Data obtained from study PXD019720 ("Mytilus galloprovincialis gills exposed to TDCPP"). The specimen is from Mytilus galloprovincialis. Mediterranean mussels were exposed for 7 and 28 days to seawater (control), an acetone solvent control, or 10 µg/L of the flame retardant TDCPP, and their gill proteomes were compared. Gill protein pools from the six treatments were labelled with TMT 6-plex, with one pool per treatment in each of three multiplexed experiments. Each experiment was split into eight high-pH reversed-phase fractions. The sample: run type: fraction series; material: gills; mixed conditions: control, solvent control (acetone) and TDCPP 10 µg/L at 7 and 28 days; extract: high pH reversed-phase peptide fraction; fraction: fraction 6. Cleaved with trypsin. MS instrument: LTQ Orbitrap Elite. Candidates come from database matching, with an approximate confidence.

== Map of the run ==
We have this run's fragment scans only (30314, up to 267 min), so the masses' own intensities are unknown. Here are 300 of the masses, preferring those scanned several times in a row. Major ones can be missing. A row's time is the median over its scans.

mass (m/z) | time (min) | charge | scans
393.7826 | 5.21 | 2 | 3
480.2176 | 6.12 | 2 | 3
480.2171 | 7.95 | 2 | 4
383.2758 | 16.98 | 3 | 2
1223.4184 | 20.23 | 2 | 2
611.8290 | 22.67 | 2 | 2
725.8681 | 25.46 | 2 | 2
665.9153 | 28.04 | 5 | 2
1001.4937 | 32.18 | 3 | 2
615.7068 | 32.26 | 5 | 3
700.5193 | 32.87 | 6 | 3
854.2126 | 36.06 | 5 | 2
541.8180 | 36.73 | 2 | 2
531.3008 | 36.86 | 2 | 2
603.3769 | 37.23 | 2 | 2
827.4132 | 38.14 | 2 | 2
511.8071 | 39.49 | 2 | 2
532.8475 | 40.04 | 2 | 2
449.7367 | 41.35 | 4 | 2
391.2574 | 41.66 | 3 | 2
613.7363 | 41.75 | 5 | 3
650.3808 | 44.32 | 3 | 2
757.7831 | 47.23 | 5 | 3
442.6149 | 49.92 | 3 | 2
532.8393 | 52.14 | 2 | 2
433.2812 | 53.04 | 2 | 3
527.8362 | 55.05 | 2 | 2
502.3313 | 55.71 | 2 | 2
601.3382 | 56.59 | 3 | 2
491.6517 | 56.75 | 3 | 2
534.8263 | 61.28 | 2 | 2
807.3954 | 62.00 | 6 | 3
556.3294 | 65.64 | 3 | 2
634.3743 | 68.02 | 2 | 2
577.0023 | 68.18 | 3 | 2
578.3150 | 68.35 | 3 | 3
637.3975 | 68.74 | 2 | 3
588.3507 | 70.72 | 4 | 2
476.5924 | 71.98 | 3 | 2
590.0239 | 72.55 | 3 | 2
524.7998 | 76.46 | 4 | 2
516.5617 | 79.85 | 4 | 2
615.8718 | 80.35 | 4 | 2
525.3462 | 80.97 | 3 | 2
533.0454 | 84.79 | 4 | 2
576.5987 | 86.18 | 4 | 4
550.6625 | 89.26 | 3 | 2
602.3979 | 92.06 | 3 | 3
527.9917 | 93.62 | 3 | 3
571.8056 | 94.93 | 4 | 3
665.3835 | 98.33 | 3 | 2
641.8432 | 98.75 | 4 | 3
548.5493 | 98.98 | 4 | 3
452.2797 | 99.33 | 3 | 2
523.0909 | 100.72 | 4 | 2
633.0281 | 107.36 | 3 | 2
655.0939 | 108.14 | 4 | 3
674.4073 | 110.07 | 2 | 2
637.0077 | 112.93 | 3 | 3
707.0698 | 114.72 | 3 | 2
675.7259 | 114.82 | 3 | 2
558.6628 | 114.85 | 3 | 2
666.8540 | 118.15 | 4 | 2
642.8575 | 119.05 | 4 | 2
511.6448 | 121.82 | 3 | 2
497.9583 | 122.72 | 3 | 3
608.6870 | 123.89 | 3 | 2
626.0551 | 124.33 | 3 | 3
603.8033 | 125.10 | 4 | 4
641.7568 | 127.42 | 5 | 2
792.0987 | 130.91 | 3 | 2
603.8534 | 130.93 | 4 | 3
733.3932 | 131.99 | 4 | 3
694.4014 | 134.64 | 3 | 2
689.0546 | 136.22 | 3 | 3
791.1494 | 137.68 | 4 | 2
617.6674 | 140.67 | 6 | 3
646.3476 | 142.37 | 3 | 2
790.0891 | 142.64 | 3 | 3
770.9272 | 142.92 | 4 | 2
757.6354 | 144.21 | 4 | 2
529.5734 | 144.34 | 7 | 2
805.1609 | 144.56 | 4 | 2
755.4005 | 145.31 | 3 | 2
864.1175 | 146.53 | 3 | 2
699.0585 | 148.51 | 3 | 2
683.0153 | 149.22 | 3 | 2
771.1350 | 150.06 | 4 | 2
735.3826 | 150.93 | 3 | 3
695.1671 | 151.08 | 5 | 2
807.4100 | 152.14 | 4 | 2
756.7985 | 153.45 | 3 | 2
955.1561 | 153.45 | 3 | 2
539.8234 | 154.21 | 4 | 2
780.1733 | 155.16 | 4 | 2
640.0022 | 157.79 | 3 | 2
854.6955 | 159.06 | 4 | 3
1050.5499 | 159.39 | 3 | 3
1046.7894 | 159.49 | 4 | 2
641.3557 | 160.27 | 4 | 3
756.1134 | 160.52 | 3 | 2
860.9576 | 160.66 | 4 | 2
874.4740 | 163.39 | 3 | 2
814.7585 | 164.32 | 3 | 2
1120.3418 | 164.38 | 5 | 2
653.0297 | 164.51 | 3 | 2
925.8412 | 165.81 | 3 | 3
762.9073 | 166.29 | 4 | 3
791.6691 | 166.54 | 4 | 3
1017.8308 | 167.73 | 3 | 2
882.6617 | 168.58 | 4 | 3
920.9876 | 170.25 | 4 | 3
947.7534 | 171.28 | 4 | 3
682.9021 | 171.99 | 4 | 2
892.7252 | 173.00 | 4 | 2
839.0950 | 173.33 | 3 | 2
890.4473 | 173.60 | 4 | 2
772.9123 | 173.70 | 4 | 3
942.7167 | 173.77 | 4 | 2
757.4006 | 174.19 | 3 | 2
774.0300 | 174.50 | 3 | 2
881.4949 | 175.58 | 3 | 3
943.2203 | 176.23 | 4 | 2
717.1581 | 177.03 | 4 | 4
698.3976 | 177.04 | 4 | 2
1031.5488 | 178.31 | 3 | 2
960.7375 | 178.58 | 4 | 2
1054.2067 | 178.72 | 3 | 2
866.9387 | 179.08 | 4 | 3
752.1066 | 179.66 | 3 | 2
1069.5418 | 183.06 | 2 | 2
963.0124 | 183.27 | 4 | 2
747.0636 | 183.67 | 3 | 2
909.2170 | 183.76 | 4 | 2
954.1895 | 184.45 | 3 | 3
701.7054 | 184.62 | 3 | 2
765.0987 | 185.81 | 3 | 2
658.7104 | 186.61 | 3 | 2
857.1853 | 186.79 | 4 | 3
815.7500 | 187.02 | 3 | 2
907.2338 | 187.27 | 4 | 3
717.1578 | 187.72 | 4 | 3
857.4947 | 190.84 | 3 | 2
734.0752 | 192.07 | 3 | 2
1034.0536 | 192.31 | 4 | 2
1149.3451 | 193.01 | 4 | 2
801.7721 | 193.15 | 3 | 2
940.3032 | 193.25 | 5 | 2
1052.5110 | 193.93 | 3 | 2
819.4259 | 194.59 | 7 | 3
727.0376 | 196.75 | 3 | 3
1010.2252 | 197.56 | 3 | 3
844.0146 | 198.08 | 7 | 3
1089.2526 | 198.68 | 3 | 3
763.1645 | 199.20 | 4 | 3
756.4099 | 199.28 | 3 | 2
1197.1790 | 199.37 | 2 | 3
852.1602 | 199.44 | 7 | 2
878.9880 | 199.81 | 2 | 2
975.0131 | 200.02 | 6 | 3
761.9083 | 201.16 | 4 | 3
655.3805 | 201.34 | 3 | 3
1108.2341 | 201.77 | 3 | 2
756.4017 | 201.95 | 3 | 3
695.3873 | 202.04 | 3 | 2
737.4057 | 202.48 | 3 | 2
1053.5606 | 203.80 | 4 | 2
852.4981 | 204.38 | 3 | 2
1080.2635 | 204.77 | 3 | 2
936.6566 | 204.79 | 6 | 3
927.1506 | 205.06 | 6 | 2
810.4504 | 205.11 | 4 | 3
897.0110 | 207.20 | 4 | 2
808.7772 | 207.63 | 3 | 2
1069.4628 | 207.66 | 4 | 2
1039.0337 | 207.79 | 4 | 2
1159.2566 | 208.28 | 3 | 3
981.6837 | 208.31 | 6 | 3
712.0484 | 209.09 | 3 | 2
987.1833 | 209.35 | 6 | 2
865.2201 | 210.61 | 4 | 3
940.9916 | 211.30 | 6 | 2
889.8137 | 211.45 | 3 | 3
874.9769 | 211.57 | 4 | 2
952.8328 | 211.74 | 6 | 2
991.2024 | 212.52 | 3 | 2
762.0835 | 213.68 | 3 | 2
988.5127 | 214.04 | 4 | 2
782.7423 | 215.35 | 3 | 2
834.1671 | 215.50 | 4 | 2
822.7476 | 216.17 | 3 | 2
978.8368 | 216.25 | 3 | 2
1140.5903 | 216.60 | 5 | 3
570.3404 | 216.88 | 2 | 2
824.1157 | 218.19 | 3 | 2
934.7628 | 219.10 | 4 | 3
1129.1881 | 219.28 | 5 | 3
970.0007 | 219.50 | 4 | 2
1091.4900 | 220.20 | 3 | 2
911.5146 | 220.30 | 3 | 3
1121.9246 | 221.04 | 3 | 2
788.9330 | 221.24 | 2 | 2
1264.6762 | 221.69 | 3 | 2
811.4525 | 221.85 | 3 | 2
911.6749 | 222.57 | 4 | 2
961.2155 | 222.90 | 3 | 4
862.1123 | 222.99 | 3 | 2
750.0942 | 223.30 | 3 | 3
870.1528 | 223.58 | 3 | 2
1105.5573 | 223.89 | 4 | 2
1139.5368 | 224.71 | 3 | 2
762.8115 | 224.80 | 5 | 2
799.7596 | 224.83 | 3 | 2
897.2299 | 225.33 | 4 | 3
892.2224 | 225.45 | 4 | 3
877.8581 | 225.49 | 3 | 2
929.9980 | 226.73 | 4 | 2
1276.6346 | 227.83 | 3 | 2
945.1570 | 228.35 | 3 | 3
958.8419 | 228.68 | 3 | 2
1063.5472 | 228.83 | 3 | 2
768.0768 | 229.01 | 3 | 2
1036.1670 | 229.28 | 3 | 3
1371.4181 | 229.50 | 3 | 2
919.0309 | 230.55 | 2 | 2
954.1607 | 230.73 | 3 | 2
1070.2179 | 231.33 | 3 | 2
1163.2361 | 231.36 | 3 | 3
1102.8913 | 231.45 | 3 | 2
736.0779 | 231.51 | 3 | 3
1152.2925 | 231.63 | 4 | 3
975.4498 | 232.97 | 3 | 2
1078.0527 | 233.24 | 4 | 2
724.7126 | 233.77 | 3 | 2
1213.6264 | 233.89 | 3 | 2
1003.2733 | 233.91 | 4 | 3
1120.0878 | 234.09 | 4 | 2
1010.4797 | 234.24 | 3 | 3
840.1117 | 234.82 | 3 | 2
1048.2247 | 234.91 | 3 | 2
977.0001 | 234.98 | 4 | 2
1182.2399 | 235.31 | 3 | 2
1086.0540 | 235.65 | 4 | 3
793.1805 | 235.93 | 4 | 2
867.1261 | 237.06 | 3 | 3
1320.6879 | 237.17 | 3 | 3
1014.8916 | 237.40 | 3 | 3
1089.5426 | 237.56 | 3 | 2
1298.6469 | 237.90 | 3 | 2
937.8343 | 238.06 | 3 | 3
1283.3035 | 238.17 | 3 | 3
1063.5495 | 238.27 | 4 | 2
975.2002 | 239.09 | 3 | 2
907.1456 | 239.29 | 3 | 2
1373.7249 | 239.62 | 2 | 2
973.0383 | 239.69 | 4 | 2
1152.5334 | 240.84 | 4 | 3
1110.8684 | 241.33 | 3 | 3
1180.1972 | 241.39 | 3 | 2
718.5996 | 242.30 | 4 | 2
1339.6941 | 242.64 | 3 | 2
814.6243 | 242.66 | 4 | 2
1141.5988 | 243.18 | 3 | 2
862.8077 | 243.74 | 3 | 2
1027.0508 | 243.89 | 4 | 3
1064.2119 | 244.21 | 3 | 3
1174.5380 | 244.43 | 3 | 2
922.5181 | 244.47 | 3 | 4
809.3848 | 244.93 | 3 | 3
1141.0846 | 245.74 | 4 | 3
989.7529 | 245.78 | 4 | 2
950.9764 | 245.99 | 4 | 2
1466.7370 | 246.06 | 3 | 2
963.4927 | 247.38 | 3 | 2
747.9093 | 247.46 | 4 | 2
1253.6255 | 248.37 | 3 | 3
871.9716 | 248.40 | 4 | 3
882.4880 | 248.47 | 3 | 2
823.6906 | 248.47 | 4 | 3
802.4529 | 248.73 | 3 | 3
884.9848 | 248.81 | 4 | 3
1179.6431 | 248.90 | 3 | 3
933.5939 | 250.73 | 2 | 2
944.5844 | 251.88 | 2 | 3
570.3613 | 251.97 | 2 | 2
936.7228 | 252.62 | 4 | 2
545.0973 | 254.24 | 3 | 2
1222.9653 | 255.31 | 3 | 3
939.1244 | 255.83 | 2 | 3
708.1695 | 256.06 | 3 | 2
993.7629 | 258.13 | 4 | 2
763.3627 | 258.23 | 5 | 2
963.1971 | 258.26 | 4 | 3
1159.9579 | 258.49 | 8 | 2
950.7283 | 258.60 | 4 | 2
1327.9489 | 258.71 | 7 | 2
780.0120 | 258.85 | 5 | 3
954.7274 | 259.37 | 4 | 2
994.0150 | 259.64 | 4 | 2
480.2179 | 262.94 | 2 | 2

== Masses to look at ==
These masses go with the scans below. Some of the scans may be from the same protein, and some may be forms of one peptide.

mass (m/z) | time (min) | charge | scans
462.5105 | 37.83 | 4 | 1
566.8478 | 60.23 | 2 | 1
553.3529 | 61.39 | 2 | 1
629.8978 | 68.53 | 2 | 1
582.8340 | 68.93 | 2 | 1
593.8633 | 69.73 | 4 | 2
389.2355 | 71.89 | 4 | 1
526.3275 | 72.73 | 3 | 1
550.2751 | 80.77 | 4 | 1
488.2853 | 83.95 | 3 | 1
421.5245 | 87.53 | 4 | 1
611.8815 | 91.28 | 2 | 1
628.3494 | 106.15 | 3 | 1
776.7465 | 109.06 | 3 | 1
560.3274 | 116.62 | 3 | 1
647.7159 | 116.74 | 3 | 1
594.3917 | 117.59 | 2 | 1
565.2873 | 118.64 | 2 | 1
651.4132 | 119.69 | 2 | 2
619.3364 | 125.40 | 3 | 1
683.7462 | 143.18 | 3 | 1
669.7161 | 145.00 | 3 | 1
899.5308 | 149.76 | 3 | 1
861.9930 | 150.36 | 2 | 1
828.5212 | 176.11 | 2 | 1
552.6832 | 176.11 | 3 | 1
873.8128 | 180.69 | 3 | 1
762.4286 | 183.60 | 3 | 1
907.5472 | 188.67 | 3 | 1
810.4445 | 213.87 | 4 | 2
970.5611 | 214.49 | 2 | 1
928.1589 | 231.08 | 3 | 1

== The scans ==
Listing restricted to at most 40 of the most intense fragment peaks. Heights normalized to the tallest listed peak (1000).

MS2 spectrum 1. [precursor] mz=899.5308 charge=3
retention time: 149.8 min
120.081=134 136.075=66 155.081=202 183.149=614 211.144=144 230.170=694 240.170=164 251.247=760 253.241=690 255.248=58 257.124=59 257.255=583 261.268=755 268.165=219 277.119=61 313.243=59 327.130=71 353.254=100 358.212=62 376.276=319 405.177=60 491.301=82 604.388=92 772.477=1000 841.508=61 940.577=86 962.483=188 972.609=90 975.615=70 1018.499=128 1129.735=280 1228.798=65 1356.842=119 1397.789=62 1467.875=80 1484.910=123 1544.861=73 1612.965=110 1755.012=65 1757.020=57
What each peak is:
y1 +K[TMT6plex]: 376.276
y2 +D: 491.301
y3 +L: 604.388
y5 +PA: 772.477
y6 +K[TMT6plex]: 1129.735
y7 +V: 1228.798
y8 +Q: 1356.842
y9 +Q: 1484.910
y10 +Q: 1612.965
b3 +LGP: 268.165
y9-NH3: 1467.875
a3: 240.170
int(PIF): 358.212
int(FEQ): 405.177
imm(F): 120.081
cleaved tag: 230.170
Top hit: LGPIFEQSLVQQQVK[TMT6plex]PALDK[TMT6plex] 99%

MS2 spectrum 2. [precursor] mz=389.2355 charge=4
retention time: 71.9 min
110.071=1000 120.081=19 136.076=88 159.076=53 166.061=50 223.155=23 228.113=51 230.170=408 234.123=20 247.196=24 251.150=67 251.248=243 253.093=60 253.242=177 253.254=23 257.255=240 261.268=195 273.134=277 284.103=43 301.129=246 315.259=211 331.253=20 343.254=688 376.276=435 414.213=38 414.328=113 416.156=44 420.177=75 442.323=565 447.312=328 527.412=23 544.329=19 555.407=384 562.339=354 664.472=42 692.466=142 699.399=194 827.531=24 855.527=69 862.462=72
What each peak is:
y1 +K[TMT6plex]: 376.276
y2 +A: 447.312
y3 +D: 562.339
y4 +H: 699.399
y5 +Y: 862.462
b1 +[TMT6plex]-L: 343.254
b2 +V: 442.323
b3 +L: 555.407
b4 +H: 692.466
b5 +Y: 855.527
y3-H2O: 544.329
a1: 315.259
a2: 414.328
a3: 527.412
a4: 664.472
a5: 827.531
int(LH-CO): 223.155
int(LH): 251.150
int(HD): 253.093
int(HY-CO): 273.134
int(HY): 301.129
int(LHY): 414.213
int(YHD): 416.156
imm(H): 110.071
imm(Y): 136.076
cleaved tag: 230.170
Top hit: [TMT6plex]-LVLHYHDAK[TMT6plex] 99%

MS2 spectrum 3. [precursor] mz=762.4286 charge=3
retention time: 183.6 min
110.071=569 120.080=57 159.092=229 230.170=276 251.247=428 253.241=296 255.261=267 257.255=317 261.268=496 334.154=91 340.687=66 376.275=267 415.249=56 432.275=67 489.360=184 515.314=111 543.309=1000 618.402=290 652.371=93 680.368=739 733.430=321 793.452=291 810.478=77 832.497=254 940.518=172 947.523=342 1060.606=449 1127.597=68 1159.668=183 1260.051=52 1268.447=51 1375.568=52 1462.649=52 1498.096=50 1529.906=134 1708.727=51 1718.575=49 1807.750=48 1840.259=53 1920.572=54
What each peak is:
y1 +K[TMT6plex]: 376.275
y2 +L: 489.360
y3 +E: 618.402
y4 +D: 733.430
y5 +V: 832.497
y6 +D: 947.523
y7 +L: 1060.606
y8 +V: 1159.668
b2 +[TMT6plex]-QG: 415.249
b3 +Q: 543.309
b4 +H: 680.368
b4++: 340.687
b5 +L: 793.452
b6 +F: 940.518
a3: 515.314
a4: 652.371
int(FW): 334.154
imm(H): 110.071
imm(F): 120.080
imm(W): 159.092
cleaved tag: 230.170
Top hit: [TMT6plex]-QGQHLFWVLDVDELK[TMT6plex] 99%

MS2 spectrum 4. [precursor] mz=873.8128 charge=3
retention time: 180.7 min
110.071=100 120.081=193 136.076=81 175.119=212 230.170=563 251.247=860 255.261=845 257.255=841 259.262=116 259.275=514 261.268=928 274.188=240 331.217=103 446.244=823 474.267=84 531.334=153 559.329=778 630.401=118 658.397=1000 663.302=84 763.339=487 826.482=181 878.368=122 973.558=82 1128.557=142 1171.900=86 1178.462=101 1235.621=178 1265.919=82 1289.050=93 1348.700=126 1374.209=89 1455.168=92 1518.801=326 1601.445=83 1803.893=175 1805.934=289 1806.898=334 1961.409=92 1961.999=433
What each peak is:
y1 +R: 175.119
y2 +V: 274.188
y4 +AE: 474.267
y6 +C[Carbamidomethyl]E: 763.339
y7 +D: 878.368
y8 +K[TMT6plex]: 1235.621
y9 +L: 1348.700
y11 +GL: 1518.801
b1 +[TMT6plex]-T: 331.217
b2 +D: 446.244
b3 +L: 559.329
b4 +V: 658.397
b6 +PA: 826.482
b7 +F: 973.558
a3: 531.334
a4: 630.401
imm(F): 120.081
cleaved tag: 230.170
Top hit: [TMT6plex]-TDLVPAFQGLLK[TMT6plex]DC[Carbamidomethyl]EAEVR 99%

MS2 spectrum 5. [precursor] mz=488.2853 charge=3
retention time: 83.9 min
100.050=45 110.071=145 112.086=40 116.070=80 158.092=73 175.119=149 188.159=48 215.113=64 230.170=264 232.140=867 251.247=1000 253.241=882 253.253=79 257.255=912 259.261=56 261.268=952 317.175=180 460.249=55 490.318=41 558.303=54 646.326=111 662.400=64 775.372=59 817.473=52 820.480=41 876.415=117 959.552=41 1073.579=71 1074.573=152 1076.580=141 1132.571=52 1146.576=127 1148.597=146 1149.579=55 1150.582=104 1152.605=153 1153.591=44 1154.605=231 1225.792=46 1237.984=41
What each peak is:
y1 +R: 175.119
y2 +G: 232.140
y4 +LD: 460.249
y5 +W: 646.326
y6 +E: 775.372
y7 +T: 876.415
y1-NH3: 158.092
y2-NH3: 215.113
imm(R-NH3): 112.086
cleaved tag: 230.170
Top hit: [TMT6plex]-K[TMT6plex]TEWLDGR 99%

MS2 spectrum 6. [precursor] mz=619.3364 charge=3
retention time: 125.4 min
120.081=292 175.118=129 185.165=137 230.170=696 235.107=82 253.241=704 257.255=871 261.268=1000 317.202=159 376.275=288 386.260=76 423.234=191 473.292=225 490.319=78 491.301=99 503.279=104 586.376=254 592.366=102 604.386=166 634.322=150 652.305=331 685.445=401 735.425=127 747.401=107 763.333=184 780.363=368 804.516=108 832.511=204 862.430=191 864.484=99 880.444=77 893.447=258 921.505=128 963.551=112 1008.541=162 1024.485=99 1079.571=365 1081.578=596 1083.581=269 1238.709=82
What each peak is:
y1 +R: 175.118
y3 +FT: 423.234
y6 +GGD: 652.305
y7 +Q: 780.363
y8 +I: 893.447
y9 +M: 1024.485
b4: 685.445
b5 +F: 832.511
b6 +M: 963.551
y7-NH3: 763.333
a2: 185.165
a5: 804.516
int(IK[TMT6plex]D): 586.376
imm(F): 120.081
cleaved tag: 230.170
Top hit: VIK[TMT6plex]DFMIQGGDFTR 99%

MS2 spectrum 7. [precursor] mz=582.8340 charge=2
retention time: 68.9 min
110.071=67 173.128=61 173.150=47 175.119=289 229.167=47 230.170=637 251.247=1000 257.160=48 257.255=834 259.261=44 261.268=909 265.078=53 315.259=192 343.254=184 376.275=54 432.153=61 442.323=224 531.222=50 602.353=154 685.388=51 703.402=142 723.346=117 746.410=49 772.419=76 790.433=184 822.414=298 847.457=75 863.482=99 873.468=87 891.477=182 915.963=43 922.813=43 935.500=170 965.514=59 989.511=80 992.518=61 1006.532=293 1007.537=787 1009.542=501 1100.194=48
What each peak is:
y1 +R: 175.119
y6: 723.346
y7 +V: 822.414
b1 +[TMT6plex]-L: 343.254
b2 +V: 442.323
b3 +C[Carbamidomethyl]: 602.353
b4 +T: 703.402
b5 +S: 790.433
b6 +T: 891.477
y2-NH3: 257.160
b4-H2O: 685.388
b5-H2O: 772.419
b6-H2O: 873.468
a1: 315.259
a6: 863.482
cleaved tag: 230.170
Top hit: [TMT6plex]-LVC[Carbamidomethyl]TSTVR 99%

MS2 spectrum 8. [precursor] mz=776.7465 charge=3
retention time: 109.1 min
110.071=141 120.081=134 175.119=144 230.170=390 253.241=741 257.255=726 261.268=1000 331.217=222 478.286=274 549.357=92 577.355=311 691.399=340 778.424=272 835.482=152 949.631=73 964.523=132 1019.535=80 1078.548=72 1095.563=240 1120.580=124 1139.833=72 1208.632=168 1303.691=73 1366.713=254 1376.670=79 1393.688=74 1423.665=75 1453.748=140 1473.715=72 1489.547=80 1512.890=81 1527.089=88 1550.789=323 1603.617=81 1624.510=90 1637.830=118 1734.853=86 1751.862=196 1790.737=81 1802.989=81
What each peak is:
y1 +R: 175.119
y5: 835.482
y6 +E: 964.523
y7 +M: 1095.563
y8 +L: 1208.632
y10 +GT: 1366.713
y11 +S: 1453.748
y12 +P: 1550.789
y13 +S: 1637.830
y14 +N: 1751.862
b1 +[TMT6plex]-T: 331.217
b2 +F: 478.286
b3 +V: 577.355
b4 +N: 691.399
b5 +S: 778.424
b8 +PSG: 1019.535
b9 +T: 1120.580
y7-NH3: 1078.548
y14-NH3: 1734.853
a3: 549.357
imm(F): 120.081
cleaved tag: 230.170
Top hit: [TMT6plex]-TFVNSPSGTLMESTK[TMT6plex]DR 99%

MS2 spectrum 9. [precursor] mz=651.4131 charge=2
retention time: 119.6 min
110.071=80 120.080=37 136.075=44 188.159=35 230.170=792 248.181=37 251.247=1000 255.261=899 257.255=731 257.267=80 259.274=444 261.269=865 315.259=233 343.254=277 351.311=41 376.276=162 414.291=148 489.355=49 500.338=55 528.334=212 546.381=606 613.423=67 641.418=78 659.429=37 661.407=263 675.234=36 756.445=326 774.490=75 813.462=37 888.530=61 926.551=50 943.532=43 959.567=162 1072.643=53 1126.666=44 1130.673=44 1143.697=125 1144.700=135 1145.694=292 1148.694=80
What each peak is:
y1 +K[TMT6plex]: 376.276
y2 +L: 489.355
y3 +G: 546.381
y4 +D: 661.407
y5 +I: 774.490
y6 +N: 888.530
y7 +A: 959.567
b1 +[TMT6plex]-L: 343.254
b2 +A: 414.291
b3 +N: 528.334
b4 +I: 641.418
b5 +D: 756.445
b6 +G: 813.462
b7 +L: 926.551
a1: 315.259
a3: 500.338
a4: 613.423
cleaved tag: 230.170
Top hit: [TMT6plex]-LANIDGLK[TMT6plex] 65%; or [TMT6plex]-LANIGDLK[TMT6plex] 5%
These differ by one swap of neighbours.

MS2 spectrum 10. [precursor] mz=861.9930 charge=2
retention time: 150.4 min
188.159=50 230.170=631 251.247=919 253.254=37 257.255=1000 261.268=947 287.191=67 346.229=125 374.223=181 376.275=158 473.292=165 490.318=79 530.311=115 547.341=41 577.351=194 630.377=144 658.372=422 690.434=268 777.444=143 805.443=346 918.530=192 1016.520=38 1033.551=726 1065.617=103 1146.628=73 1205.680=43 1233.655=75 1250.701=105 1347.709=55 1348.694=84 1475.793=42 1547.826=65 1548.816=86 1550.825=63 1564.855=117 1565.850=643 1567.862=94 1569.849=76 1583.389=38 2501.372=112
What each peak is:
y1 +K[TMT6plex]: 376.275
y2 +N: 490.318
y3 +S: 577.351
y4 +L: 690.434
y7 +FLD: 1065.617
y9 +GQ: 1250.701
b1 +[TMT6plex]-G: 287.191
b2 +S: 374.223
b3 +V: 473.292
b4 +G: 530.311
b5 +Q: 658.372
b6 +F: 805.443
b7 +L: 918.530
b8 +D: 1033.551
b9 +L: 1146.628
b10 +S: 1233.655
b11 +N: 1347.709
b8-NH3: 1016.520
a2: 346.229
a5: 630.377
a6: 777.444
cleaved tag: 230.170
Top hit: [TMT6plex]-GSVGQFLDLSNK[TMT6plex] 99%

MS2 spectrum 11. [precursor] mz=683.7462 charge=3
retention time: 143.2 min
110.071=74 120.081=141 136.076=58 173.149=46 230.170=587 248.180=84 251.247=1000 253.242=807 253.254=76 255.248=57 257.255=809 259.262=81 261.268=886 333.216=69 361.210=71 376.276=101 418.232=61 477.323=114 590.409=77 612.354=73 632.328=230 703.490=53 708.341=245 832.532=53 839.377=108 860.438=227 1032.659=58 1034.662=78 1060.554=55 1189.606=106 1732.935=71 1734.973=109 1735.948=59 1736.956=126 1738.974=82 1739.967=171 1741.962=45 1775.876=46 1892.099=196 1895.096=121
What each peak is:
y1 +K[TMT6plex]: 376.276
y2 +T: 477.323
y3 +L: 590.409
y4 +I: 703.490
y5 +E: 832.532
b1 +[TMT6plex]-M: 361.210
b2 +G: 418.232
b4 +VD: 632.328
b6 +ID: 860.438
a1: 333.216
cleaved tag: 230.170
Top hit: [TMT6plex]-MGVDIDK[TMT6plex]EILTK[TMT6plex] 90%

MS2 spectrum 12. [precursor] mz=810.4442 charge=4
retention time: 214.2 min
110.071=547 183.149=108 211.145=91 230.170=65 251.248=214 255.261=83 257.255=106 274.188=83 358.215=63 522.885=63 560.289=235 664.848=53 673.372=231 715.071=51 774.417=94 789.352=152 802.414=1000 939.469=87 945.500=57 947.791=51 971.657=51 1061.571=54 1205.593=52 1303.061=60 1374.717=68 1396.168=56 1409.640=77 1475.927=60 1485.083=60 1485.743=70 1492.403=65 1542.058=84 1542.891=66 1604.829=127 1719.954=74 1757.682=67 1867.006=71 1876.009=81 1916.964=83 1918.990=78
What each peak is:
y2 +VR: 274.188
y6: 789.352
y9 +LK[TMT6plex]D: 1374.717
b3 +[TMT6plex]-DNT: 560.289
b4 +I: 673.372
b5 +E: 802.414
b6 +H: 939.469
y10-NH3: 1485.743
b13-NH3: 1719.954
a5: 774.417
int(LP-CO): 183.149
int(LP): 211.145
int(PLF): 358.215
imm(H): 110.071
cleaved tag: 230.170
Top hit: [TMT6plex]-DNTIEHLLPLFLTQLK[TMT6plex]DEC[Carbamidomethyl]PEVR 90%

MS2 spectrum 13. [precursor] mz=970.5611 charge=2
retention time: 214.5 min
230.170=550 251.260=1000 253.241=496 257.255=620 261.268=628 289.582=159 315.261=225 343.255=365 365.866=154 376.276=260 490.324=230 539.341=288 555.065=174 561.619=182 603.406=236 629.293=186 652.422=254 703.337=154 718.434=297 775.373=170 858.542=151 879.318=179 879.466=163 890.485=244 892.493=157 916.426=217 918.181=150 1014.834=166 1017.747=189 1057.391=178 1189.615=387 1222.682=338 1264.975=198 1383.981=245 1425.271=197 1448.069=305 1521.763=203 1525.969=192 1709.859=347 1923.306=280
What each peak is:
y1 +K[TMT6plex]: 376.276
y2 +Y: 539.341
y3 +L: 652.422
y9: 1222.682
b1 +[TMT6plex]-L: 343.255
b2 +F: 490.324
b3 +L: 603.406
b4 +N[Deamidated]: 718.434
b6 +GD: 890.485
b9 +LEG: 1189.615
a1: 315.261
cleaved tag: 230.170
Top hit: [TMT6plex]-LFLN[Deamidated]GDLEGVLYK[TMT6plex] 99%

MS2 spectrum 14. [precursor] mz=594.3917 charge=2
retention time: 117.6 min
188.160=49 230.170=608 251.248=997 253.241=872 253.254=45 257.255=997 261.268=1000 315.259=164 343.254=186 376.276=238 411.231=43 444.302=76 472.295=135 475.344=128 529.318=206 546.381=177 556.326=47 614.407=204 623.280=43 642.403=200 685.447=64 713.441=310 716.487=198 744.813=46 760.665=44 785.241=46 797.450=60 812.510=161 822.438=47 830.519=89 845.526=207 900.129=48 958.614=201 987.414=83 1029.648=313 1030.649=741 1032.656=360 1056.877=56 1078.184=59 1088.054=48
What each peak is:
y1 +K[TMT6plex]: 376.276
y2 +V: 475.344
y3 +A: 546.381
y5 +GL: 716.487
y6 +E: 845.526
b1 +[TMT6plex]-L: 343.254
b2 +E: 472.295
b3 +G: 529.318
b4 +L: 642.403
b5 +A: 713.441
b6 +V: 812.510
a1: 315.259
a2: 444.302
a4: 614.407
a5: 685.447
cleaved tag: 230.170
Top hit: [TMT6plex]-LEGLAVK[TMT6plex] 85%

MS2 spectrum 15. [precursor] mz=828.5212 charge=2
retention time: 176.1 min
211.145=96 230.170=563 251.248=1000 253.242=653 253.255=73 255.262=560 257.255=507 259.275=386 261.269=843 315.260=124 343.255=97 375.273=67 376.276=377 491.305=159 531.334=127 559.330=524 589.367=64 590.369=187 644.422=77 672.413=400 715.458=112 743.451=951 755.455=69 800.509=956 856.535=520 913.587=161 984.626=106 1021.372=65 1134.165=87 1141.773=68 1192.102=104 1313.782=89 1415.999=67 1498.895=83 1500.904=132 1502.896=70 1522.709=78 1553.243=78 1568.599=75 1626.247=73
What each peak is:
y1 +K[TMT6plex]: 376.276
y2 +D: 491.305
y3 +V: 590.369
y5 +PI: 800.509
y6 +L: 913.587
y7 +A: 984.626
y10 +SEI: 1313.782
b1 +[TMT6plex]-L: 343.255
b3 +SE: 559.330
b4 +I: 672.413
b5 +A: 743.451
b6 +L: 856.535
a1: 315.260
a3: 531.334
a4: 644.422
a5: 715.458
int(LP): 211.145
cleaved tag: 230.170
Top hit: [TMT6plex]-LSEIALPIVDK[TMT6plex] 99%

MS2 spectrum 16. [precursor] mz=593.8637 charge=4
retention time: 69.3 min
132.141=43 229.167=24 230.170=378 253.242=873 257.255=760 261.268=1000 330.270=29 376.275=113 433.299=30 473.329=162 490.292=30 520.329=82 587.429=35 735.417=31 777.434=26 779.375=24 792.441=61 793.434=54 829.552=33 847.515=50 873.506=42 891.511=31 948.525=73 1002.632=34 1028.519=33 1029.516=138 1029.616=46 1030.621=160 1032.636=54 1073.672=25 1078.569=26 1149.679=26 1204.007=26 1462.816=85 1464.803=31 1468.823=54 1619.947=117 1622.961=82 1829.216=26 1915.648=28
What each peak is:
y1 +K[TMT6plex]: 376.275
y2 +P: 473.329
y5 +GDK[TMT6plex]: 1002.632
y6 +A: 1073.672
b1 +[TMT6plex]-K[TMT6plex]: 587.429
b3 +IE: 829.552
b5 +SN: 1030.621
cleaved tag: 230.170
Top hit: [TMT6plex]-K[TMT6plex]IESNPTAAGDK[TMT6plex]PK[TMT6plex] 90%

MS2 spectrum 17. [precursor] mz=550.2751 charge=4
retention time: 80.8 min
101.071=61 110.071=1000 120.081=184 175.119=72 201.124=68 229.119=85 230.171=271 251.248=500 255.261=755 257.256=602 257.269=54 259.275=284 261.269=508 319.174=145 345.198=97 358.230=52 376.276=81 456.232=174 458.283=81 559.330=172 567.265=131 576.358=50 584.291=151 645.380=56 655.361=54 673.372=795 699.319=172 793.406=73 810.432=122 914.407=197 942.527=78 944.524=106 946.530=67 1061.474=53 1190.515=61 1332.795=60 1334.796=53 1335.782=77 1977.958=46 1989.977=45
What each peak is:
y1 +R: 175.119
y3 +GS: 319.174
y4 +H: 456.232
y5 +Q: 584.291
y6 +D: 699.319
y8 +SQ: 914.407
y9 +F: 1061.474
y10 +E: 1190.515
b1 +[TMT6plex]-D: 345.198
b2 +L: 458.283
b3 +T: 559.330
b4 +N: 673.372
b5 +H: 810.432
y5-NH3: 567.265
b4-H2O: 655.361
b5-NH3: 793.406
a4: 645.380
int(VE-CO): 201.124
int(VE): 229.119
imm(Q): 101.071
imm(H): 110.071
imm(F): 120.081
cleaved tag: 230.171
Top hit: [TMT6plex]-DLTNHVVEFSQDQHGSR 99%

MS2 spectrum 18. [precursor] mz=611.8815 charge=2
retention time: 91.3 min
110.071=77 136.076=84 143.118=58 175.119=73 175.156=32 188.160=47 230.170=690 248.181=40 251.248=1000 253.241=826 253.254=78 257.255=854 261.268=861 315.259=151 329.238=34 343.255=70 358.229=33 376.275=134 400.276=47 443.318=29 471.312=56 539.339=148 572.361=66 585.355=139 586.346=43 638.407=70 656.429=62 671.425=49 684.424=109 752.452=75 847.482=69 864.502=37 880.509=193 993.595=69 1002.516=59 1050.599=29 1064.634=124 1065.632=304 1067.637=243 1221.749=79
What each peak is:
y1 +K[TMT6plex]: 376.275
y2 +Y: 539.339
y3 +V: 638.407
y4 +N: 752.452
y6 +GA: 880.509
b1 +[TMT6plex]-I: 343.255
b2 +G: 400.276
b3 +A: 471.312
b4 +N: 585.355
b5 +V: 684.424
b6 +Y: 847.482
a1: 315.259
a3: 443.318
a5: 656.429
imm(Y): 136.076
cleaved tag: 230.170
Top hit: [TMT6plex]-IGANVYK[TMT6plex] 99%

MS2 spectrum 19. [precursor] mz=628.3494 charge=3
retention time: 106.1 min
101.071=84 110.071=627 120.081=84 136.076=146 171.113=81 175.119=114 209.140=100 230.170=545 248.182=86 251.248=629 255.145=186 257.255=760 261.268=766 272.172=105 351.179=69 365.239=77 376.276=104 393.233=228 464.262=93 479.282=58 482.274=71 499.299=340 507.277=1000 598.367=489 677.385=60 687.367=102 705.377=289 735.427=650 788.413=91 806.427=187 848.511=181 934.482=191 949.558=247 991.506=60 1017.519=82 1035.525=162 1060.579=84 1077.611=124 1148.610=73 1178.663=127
What each peak is:
y1 +R: 175.119
y2 +P: 272.172
y4 +NL: 499.299
y5 +V: 598.367
y6 +H: 735.427
y7 +L: 848.511
y8 +T: 949.558
y9 +Q: 1077.611
y10 +T: 1178.663
b1 +[TMT6plex]-Y: 393.233
b2 +N: 507.277
b4 +PT: 705.377
b5 +T: 806.427
b6 +Q: 934.482
b7 +T: 1035.525
b8 +L: 1148.610
y2-NH3: 255.145
y4-NH3: 482.274
b4-H2O: 687.367
b5-H2O: 788.413
b7-H2O: 1017.519
a1: 365.239
a2: 479.282
a4: 677.385
int(HVN): 351.179
int(LHVN): 464.262
imm(Q): 101.071
imm(H): 110.071
imm(Y): 136.076
cleaved tag: 230.170
Top hit: [TMT6plex]-YNPTTQTLHVNLPR 99%

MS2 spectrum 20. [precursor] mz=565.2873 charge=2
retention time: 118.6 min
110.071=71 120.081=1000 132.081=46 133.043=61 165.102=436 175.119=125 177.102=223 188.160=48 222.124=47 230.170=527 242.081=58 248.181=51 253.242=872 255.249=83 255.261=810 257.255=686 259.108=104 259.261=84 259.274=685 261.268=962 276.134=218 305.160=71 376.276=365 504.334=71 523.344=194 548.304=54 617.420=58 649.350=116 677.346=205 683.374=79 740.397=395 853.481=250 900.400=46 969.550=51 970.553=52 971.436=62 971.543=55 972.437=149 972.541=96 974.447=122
What each peak is:
y1 +R: 175.119
b4: 548.304
b5 +E: 677.346
y2-NH3: 305.160
a5: 649.350
imm(F): 120.081
cleaved tag: 230.170
Top hit: [TMT6plex]-GGFGEMFR 90%

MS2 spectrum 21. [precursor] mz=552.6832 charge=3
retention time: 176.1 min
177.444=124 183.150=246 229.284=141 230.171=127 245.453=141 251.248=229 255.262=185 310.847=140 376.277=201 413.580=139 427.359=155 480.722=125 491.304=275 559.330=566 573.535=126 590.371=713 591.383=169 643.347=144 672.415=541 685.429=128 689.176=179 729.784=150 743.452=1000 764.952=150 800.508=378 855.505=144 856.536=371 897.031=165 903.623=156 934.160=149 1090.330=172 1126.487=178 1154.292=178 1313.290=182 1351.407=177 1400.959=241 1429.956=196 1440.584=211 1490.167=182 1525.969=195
Same neutral mass as scan 15, in a different charge state and at about the same time. Shared peaks include scan 15's b3, b4, b5, b6, y1, y2, y3 and y5.
What each peak is:
y1 +K[TMT6plex]: 376.277
y2 +D: 491.304
y3 +V: 590.371
y5 +PI: 800.508
b3 +[TMT6plex]-LSE: 559.330
b4 +I: 672.415
b5 +A: 743.452
b6 +L: 856.536
cleaved tag: 230.171
Top hit: [TMT6plex]-LSEIALPIVDK[TMT6plex] 99%

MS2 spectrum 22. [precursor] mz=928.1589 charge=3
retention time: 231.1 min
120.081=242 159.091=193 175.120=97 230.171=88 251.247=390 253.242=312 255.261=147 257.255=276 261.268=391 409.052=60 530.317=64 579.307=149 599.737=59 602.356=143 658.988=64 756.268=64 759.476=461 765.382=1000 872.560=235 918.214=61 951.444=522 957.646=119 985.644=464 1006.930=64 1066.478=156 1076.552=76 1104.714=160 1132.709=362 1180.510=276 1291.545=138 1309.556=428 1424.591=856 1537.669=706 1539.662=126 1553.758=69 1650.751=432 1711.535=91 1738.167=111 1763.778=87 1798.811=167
What each peak is:
y1 +R: 175.120
y4 +WFA: 579.307
y5 +W: 765.382
y7 +AD: 951.444
y8 +D: 1066.478
y9 +N: 1180.510
y10 +E: 1309.556
y11 +D: 1424.591
y12 +L: 1537.669
y13 +L: 1650.751
b3 +[TMT6plex]-K[TMT6plex]GD: 759.476
b4 +L: 872.560
b5 +L: 985.644
b6 +F: 1132.709
y10-H2O: 1291.545
a5: 957.646
a6: 1104.714
imm(F): 120.081
imm(W): 159.091
cleaved tag: 230.171
Top hit: [TMT6plex]-K[TMT6plex]GDLLFLLDENDADWWFAR 99%

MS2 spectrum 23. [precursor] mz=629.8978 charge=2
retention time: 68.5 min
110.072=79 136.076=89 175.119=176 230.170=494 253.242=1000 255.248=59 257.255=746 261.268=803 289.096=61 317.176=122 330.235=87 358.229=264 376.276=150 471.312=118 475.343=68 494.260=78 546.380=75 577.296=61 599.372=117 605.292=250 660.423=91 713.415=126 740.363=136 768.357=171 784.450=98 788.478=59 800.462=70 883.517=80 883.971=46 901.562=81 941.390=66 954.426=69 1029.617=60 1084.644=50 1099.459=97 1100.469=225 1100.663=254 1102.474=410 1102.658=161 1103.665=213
What each peak is:
y1 +K[TMT6plex]: 376.276
y2 +V: 475.343
y3 +A: 546.380
y4 +N: 660.423
y5 +Q: 788.478
y6 +L: 901.562
b1 +[TMT6plex]-Q: 358.229
b2 +L: 471.312
b3 +Q: 599.372
b4 +N: 713.415
b5 +A: 784.450
b6 +V: 883.517
a1: 330.235
cleaved tag: 230.170
Top hit: [TMT6plex]-QLQNAVK[TMT6plex] 95%

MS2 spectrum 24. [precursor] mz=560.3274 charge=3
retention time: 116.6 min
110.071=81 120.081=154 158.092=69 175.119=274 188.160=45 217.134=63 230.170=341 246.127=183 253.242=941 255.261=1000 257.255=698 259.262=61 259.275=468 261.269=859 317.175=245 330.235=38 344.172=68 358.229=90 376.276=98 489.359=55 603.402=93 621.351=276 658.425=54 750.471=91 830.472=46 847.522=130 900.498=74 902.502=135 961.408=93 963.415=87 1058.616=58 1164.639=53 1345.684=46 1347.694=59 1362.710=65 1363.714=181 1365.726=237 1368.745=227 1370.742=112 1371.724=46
What each peak is:
y1 +R: 175.119
y4 +IFW: 621.351
b1 +[TMT6plex]-Q: 358.229
b5: 1058.616
y1-NH3: 158.092
y2-NH3: 344.172
y3-NH3++: 246.127
a1: 330.235
imm(F): 120.081
cleaved tag: 230.170
Top hit: [TMT6plex]-QVK[TMT6plex]EDIFWR 65%

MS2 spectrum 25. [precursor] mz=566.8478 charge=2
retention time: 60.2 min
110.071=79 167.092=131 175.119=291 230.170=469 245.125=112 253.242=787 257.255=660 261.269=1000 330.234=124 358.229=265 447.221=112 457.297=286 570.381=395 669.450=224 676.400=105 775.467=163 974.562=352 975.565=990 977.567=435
What each peak is:
y1 +R: 175.119
y6: 676.400
y7 +V: 775.467
b1 +[TMT6plex]-Q: 358.229
b2 +V: 457.297
b3 +L: 570.381
y2-NH3: 245.125
a1: 330.234
cleaved tag: 230.170
Top hit: [TMT6plex]-QVLTISSR 98%

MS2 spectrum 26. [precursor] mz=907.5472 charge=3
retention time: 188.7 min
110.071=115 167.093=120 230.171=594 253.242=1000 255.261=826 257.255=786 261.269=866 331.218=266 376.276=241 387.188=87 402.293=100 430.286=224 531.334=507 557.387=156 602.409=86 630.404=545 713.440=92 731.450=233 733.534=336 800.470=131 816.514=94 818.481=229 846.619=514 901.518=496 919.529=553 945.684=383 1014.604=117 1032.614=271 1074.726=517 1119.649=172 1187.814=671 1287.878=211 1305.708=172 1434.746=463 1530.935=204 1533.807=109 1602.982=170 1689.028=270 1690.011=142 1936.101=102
What each peak is:
y1 +K[TMT6plex]: 376.276
y2 +K[TMT6plex]: 733.534
y3 +L: 846.619
y4 +V: 945.684
y5 +E: 1074.726
y6 +L: 1187.814
y11: 1689.028
b1 +[TMT6plex]-T: 331.218
b2 +V: 430.286
b3 +T: 531.334
b4 +V: 630.404
b5 +T: 731.450
b6 +S: 818.481
b7 +T: 919.529
b8 +L: 1032.614
b9 +S: 1119.649
b11 +AD: 1305.708
b12 +E: 1434.746
b13 +V: 1533.807
b5-H2O: 713.440
b6-H2O: 800.470
b7-H2O: 901.518
b8-H2O: 1014.604
a2: 402.293
a4: 602.409
int(LSAD): 387.188
cleaved tag: 230.171
Top hit: [TMT6plex]-TVTVTSTLSADEVLEVLK[TMT6plex]K[TMT6plex] 99%

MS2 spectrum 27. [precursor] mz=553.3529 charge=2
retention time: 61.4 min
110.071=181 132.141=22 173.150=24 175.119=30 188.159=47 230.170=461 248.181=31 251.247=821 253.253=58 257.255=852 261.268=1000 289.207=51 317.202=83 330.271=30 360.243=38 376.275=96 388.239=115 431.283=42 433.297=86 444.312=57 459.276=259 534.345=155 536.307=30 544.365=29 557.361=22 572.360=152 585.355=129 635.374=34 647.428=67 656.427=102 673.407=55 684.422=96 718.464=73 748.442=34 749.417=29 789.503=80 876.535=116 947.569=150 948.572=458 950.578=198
What each peak is:
y1 +K[TMT6plex]: 376.275
y2 +G: 433.297
y3 +T: 534.345
y4 +I: 647.428
y5 +A: 718.464
y6 +A: 789.503
b1 +[TMT6plex]-S: 317.202
b2 +A: 388.239
b3 +A: 459.276
b4 +I: 572.360
b5 +T: 673.407
a1: 289.207
a2: 360.243
a3: 431.283
a4: 544.365
cleaved tag: 230.170
Top hit: [TMT6plex]-SAAITGK[TMT6plex] 99%

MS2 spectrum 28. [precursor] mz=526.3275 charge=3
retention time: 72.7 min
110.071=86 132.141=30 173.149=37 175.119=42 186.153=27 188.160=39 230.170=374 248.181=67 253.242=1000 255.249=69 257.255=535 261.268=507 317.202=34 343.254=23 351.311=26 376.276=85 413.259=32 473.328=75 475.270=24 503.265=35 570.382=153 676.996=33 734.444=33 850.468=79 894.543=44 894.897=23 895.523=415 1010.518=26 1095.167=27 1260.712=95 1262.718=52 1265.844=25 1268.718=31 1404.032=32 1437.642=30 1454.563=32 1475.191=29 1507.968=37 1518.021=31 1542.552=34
What each peak is: no assignments
Top hit: not identified

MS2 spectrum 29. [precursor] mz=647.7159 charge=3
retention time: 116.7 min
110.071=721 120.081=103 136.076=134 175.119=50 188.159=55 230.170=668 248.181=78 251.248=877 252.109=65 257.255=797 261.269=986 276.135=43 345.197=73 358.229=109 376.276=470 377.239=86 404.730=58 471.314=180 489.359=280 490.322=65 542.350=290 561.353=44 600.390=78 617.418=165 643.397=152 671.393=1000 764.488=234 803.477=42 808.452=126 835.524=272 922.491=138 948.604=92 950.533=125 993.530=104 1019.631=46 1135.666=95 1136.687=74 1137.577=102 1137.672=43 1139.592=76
What each peak is:
y1 +K[TMT6plex]: 376.276
y2 +I: 489.359
y3 +Q: 617.418
y4 +F: 764.488
y5 +A: 835.524
y6 +L: 948.604
b1 +[TMT6plex]-Q: 358.229
b2 +I: 471.314
b3 +A: 542.350
b4 +E: 671.393
b5 +H: 808.452
b5++: 404.730
b6 +N: 922.491
b7 +A: 993.530
y3-NH3: 600.390
a4: 643.397
int(HN): 252.109
int(FQ): 276.135
imm(H): 110.071
imm(F): 120.081
cleaved tag: 230.170
Top hit: [TMT6plex]-QIAEHNALAFQIK[TMT6plex] 99%

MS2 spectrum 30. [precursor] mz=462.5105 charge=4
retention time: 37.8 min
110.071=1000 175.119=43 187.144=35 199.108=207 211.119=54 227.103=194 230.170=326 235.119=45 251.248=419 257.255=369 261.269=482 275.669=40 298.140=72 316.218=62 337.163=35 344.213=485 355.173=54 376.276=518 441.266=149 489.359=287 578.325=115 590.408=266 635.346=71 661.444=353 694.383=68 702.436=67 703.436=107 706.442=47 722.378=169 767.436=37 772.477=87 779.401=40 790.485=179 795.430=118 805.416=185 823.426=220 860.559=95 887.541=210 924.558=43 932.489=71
What each peak is:
y1 +K[TMT6plex]: 376.276
y2 +L: 489.359
y3 +T: 590.408
y4 +A: 661.444
y5 +E: 790.485
y6 +P: 887.541
b1 +[TMT6plex]-N: 344.213
b2 +P: 441.266
b3 +H: 578.325
b4 +G: 635.346
b5 +S: 722.378
b6 +T: 823.426
y5-H2O: 772.477
b6-H2O: 805.416
a1: 316.218
a5: 694.383
a6: 795.430
int(PE-CO): 199.108
int(PE): 227.103
int(PH): 235.119
int(PEA): 298.140
imm(H): 110.071
cleaved tag: 230.170
Top hit: [TMT6plex]-NPHGSTHPEATLK[TMT6plex] 99%

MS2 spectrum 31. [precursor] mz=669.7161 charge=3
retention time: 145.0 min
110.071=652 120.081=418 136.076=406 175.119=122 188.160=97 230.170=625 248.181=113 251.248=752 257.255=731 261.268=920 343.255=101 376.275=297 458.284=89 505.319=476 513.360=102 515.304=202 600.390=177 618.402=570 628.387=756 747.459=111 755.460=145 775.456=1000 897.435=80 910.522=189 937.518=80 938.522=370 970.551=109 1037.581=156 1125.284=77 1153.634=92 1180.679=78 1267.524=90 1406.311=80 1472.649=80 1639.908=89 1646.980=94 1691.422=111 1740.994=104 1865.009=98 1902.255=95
What each peak is:
y1 +K[TMT6plex]: 376.275
y2 +E: 505.319
y3 +L: 618.402
y4 +H: 755.460
y6 +NT: 970.551
b2 +[TMT6plex]-VE: 458.284
b3 +G: 515.304
b4 +L: 628.387
b5 +F: 775.456
b6 +Y: 938.522
b7 +V: 1037.581
y3-H2O: 600.390
a5: 747.459
a6: 910.522
imm(H): 110.071
imm(F): 120.081
imm(Y): 136.076
cleaved tag: 230.170
Top hit: [TMT6plex]-VEGLFYVNTHLEK[TMT6plex] 99%

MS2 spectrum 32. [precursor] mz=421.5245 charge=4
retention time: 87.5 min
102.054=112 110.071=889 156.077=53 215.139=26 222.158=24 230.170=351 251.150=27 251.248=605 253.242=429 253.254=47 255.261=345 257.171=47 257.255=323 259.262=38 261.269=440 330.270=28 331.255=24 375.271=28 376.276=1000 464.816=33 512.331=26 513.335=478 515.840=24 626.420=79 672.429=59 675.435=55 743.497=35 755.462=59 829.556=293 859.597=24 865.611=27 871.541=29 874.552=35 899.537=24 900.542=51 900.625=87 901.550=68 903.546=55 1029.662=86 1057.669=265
What each peak is:
y1 +K[TMT6plex]: 376.276
y2 +H: 513.335
y2++: 257.171
y3 +L: 626.420
y4 +E: 755.462
b3 +[TMT6plex]-K[TMT6plex]IE: 829.556
b4++ +V: 464.816
b5 +E: 1057.669
int(LH): 251.150
imm(E): 102.054
imm(H): 110.071
cleaved tag: 230.170
Top hit: [TMT6plex]-K[TMT6plex]IEVELHK[TMT6plex] 99%

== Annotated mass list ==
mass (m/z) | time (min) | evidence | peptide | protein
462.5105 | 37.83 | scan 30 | [TMT6plex]-NPHGSTHPEATLK[TMT6plex] | BEACH-type PH domain-containing protein (A0A8B6HF22)
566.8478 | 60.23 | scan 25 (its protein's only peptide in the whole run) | [TMT6plex]-QVLTISSR | Uncharacterized protein (A0A8B6C1P4) (rests on one peptide)
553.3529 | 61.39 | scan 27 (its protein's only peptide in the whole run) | [TMT6plex]-SAAITGK[TMT6plex] | protein kinase C (A0A8B6GV44) (rests on one peptide)
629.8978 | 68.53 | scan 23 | [TMT6plex]-QLQNAVK[TMT6plex] | Nesprin-1 (A0A8B6BKF2)
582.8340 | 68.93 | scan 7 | [TMT6plex]-LVC[Carbamidomethyl]TSTVR | BEACH-type PH domain-containing protein (A0A8B6HF22)
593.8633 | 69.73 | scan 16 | [TMT6plex]-K[TMT6plex]IESNPTAAGDK[TMT6plex]PK[TMT6plex] | Peptidyl-prolyl cis-trans isomerase (A0A8B6C6Z2)
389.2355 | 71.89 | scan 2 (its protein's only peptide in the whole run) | [TMT6plex]-LVLHYHDAK[TMT6plex] | L-dopachrome isomerase (A0A8B6DNR8) (rests on one peptide)
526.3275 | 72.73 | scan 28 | unknown | -
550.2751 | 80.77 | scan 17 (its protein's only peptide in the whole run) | [TMT6plex]-DLTNHVVEFSQDQHGSR | Pumilio RNA-binding family (A0A8B6G0P4) (rests on one peptide)
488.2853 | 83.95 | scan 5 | [TMT6plex]-K[TMT6plex]TEWLDGR | Peptidyl-prolyl cis-trans isomerase (A0A8B6C6Z2)
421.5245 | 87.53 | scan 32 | [TMT6plex]-K[TMT6plex]IEVELHK[TMT6plex] | Dynein regulatory complex subunit 3 (A0A8B6DGN3)
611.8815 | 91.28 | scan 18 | [TMT6plex]-IGANVYK[TMT6plex] | Outer membrane protein insertion porin family (A0A8B6BL78)
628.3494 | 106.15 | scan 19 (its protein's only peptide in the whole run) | [TMT6plex]-YNPTTQTLHVNLPR | HECT-type E3 ubiquitin transferase (A0A8B6G1D3) (rests on one peptide)
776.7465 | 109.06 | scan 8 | [TMT6plex]-TFVNSPSGTLMESTK[TMT6plex]DR | Uncharacterized protein (A0A8B6ENC1)
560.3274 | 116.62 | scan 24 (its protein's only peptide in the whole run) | [TMT6plex]-QVK[TMT6plex]EDIFWR (uncertain) | BSD domain-containing protein (A0A8B6DC02), if the peptide is right (rests on one peptide)
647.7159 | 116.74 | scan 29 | [TMT6plex]-QIAEHNALAFQIK[TMT6plex] | Nesprin-1 (A0A8B6BKF2)
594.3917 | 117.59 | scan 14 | [TMT6plex]-LEGLAVK[TMT6plex] | Adenylyl cyclase-associated protein (A0A8B6HDD1)
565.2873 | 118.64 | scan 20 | [TMT6plex]-GGFGEMFR | Outer membrane protein insertion porin family (A0A8B6BL78)
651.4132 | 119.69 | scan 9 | [TMT6plex]-LANIDGLK[TMT6plex] (uncertain) | -
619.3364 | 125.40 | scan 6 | VIK[TMT6plex]DFMIQGGDFTR | Peptidyl-prolyl cis-trans isomerase (A0A8B6C6Z2)
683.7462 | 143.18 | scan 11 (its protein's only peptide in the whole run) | [TMT6plex]-MGVDIDK[TMT6plex]EILTK[TMT6plex] | Calmodulin (A0A8B6HRY0) (rests on one peptide)
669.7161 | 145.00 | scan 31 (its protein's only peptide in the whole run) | [TMT6plex]-VEGLFYVNTHLEK[TMT6plex] | 3'-phosphate/5'-hydroxy nucleic acid ligase (A0A8B6DCF3) (rests on one peptide)
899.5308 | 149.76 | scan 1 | LGPIFEQSLVQQQVK[TMT6plex]PALDK[TMT6plex] | Serine/threonine-protein phosphatase 2A regulatory subunit A (A0A8B6HB25)
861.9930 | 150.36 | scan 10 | [TMT6plex]-GSVGQFLDLSNK[TMT6plex] | Adenylyl cyclase-associated protein (A0A8B6HDD1)
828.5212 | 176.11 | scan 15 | [TMT6plex]-LSEIALPIVDK[TMT6plex] | Dynein regulatory complex subunit 3 (A0A8B6DGN3)
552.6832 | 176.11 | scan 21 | [TMT6plex]-LSEIALPIVDK[TMT6plex] | Dynein regulatory complex subunit 3 (A0A8B6DGN3)
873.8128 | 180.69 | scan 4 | [TMT6plex]-TDLVPAFQGLLK[TMT6plex]DC[Carbamidomethyl]EAEVR | Serine/threonine-protein phosphatase 2A regulatory subunit A (A0A8B6HB25)
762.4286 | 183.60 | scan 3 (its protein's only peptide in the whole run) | [TMT6plex]-QGQHLFWVLDVDELK[TMT6plex] | C-type lectin domain-containing protein (A0A8B6GLI0) (rests on one peptide)
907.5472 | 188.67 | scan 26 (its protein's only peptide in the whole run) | [TMT6plex]-TVTVTSTLSADEVLEVLK[TMT6plex]K[TMT6plex] | Copper transport protein ATOX1 (A0A8B6D2Y5) (rests on one peptide)
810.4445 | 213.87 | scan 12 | [TMT6plex]-DNTIEHLLPLFLTQLK[TMT6plex]DEC[Carbamidomethyl]PEVR | Serine/threonine-protein phosphatase 2A regulatory subunit A (A0A8B6HB25)
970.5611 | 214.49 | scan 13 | [TMT6plex]-LFLN[Deamidated]GDLEGVLYK[TMT6plex] | Endoplasmic reticulum resident protein 29 (A0A8B6FHR2)
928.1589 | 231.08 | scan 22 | [TMT6plex]-K[TMT6plex]GDLLFLLDENDADWWFAR | Uncharacterized protein (A0A8B6CQW2)

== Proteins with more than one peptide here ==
- Scans 1, 4 and 12: 3 peptides of Serine/threonine-protein phosphatase 2A regulatory subunit A (MGAL_10B028679, A0A8B6HB25). These scans cover residues 282-300, 360-382 and 548-567 of its 590 residues.
- Scans 5, 6 and 16: 3 peptides of Peptidyl-prolyl cis-trans isomerase (MGAL_10B022338, A0A8B6C6Z2). These scans cover residues 84-97, 146-153 and 169-182 of its 208 residues.
- Scans 7 and 30: 2 peptides of BEACH-type PH domain-containing protein (MGAL_10B016791, A0A8B6HF22). These scans cover residues 1201-1208 and 1763-1775 of its 1906 residues.
- Scans 10 and 14: 2 peptides of Adenylyl cyclase-associated protein (MGAL_10B048341, A0A8B6HDD1). These scans cover residues 117-123 and 151-162 of its 179 residues.
- Scans 15, 21 and 32: 2 peptides of Dynein regulatory complex subunit 3 (MGAL_10B047733, A0A8B6DGN3). These scans cover residues 236-243 and 422-432 of its 531 residues.
- Scans 18 and 20: 2 peptides of Outer membrane protein insertion porin family (MGAL_10B019487, A0A8B6BL78). These scans cover residues 43-49 and 240-247 of its 324 residues.
- Scans 23 and 29: 2 peptides of Nesprin-1 (MGAL_10B084131, A0A8B6BKF2). These scans cover residues 809-821 and 1176-1182 of its 3938 residues.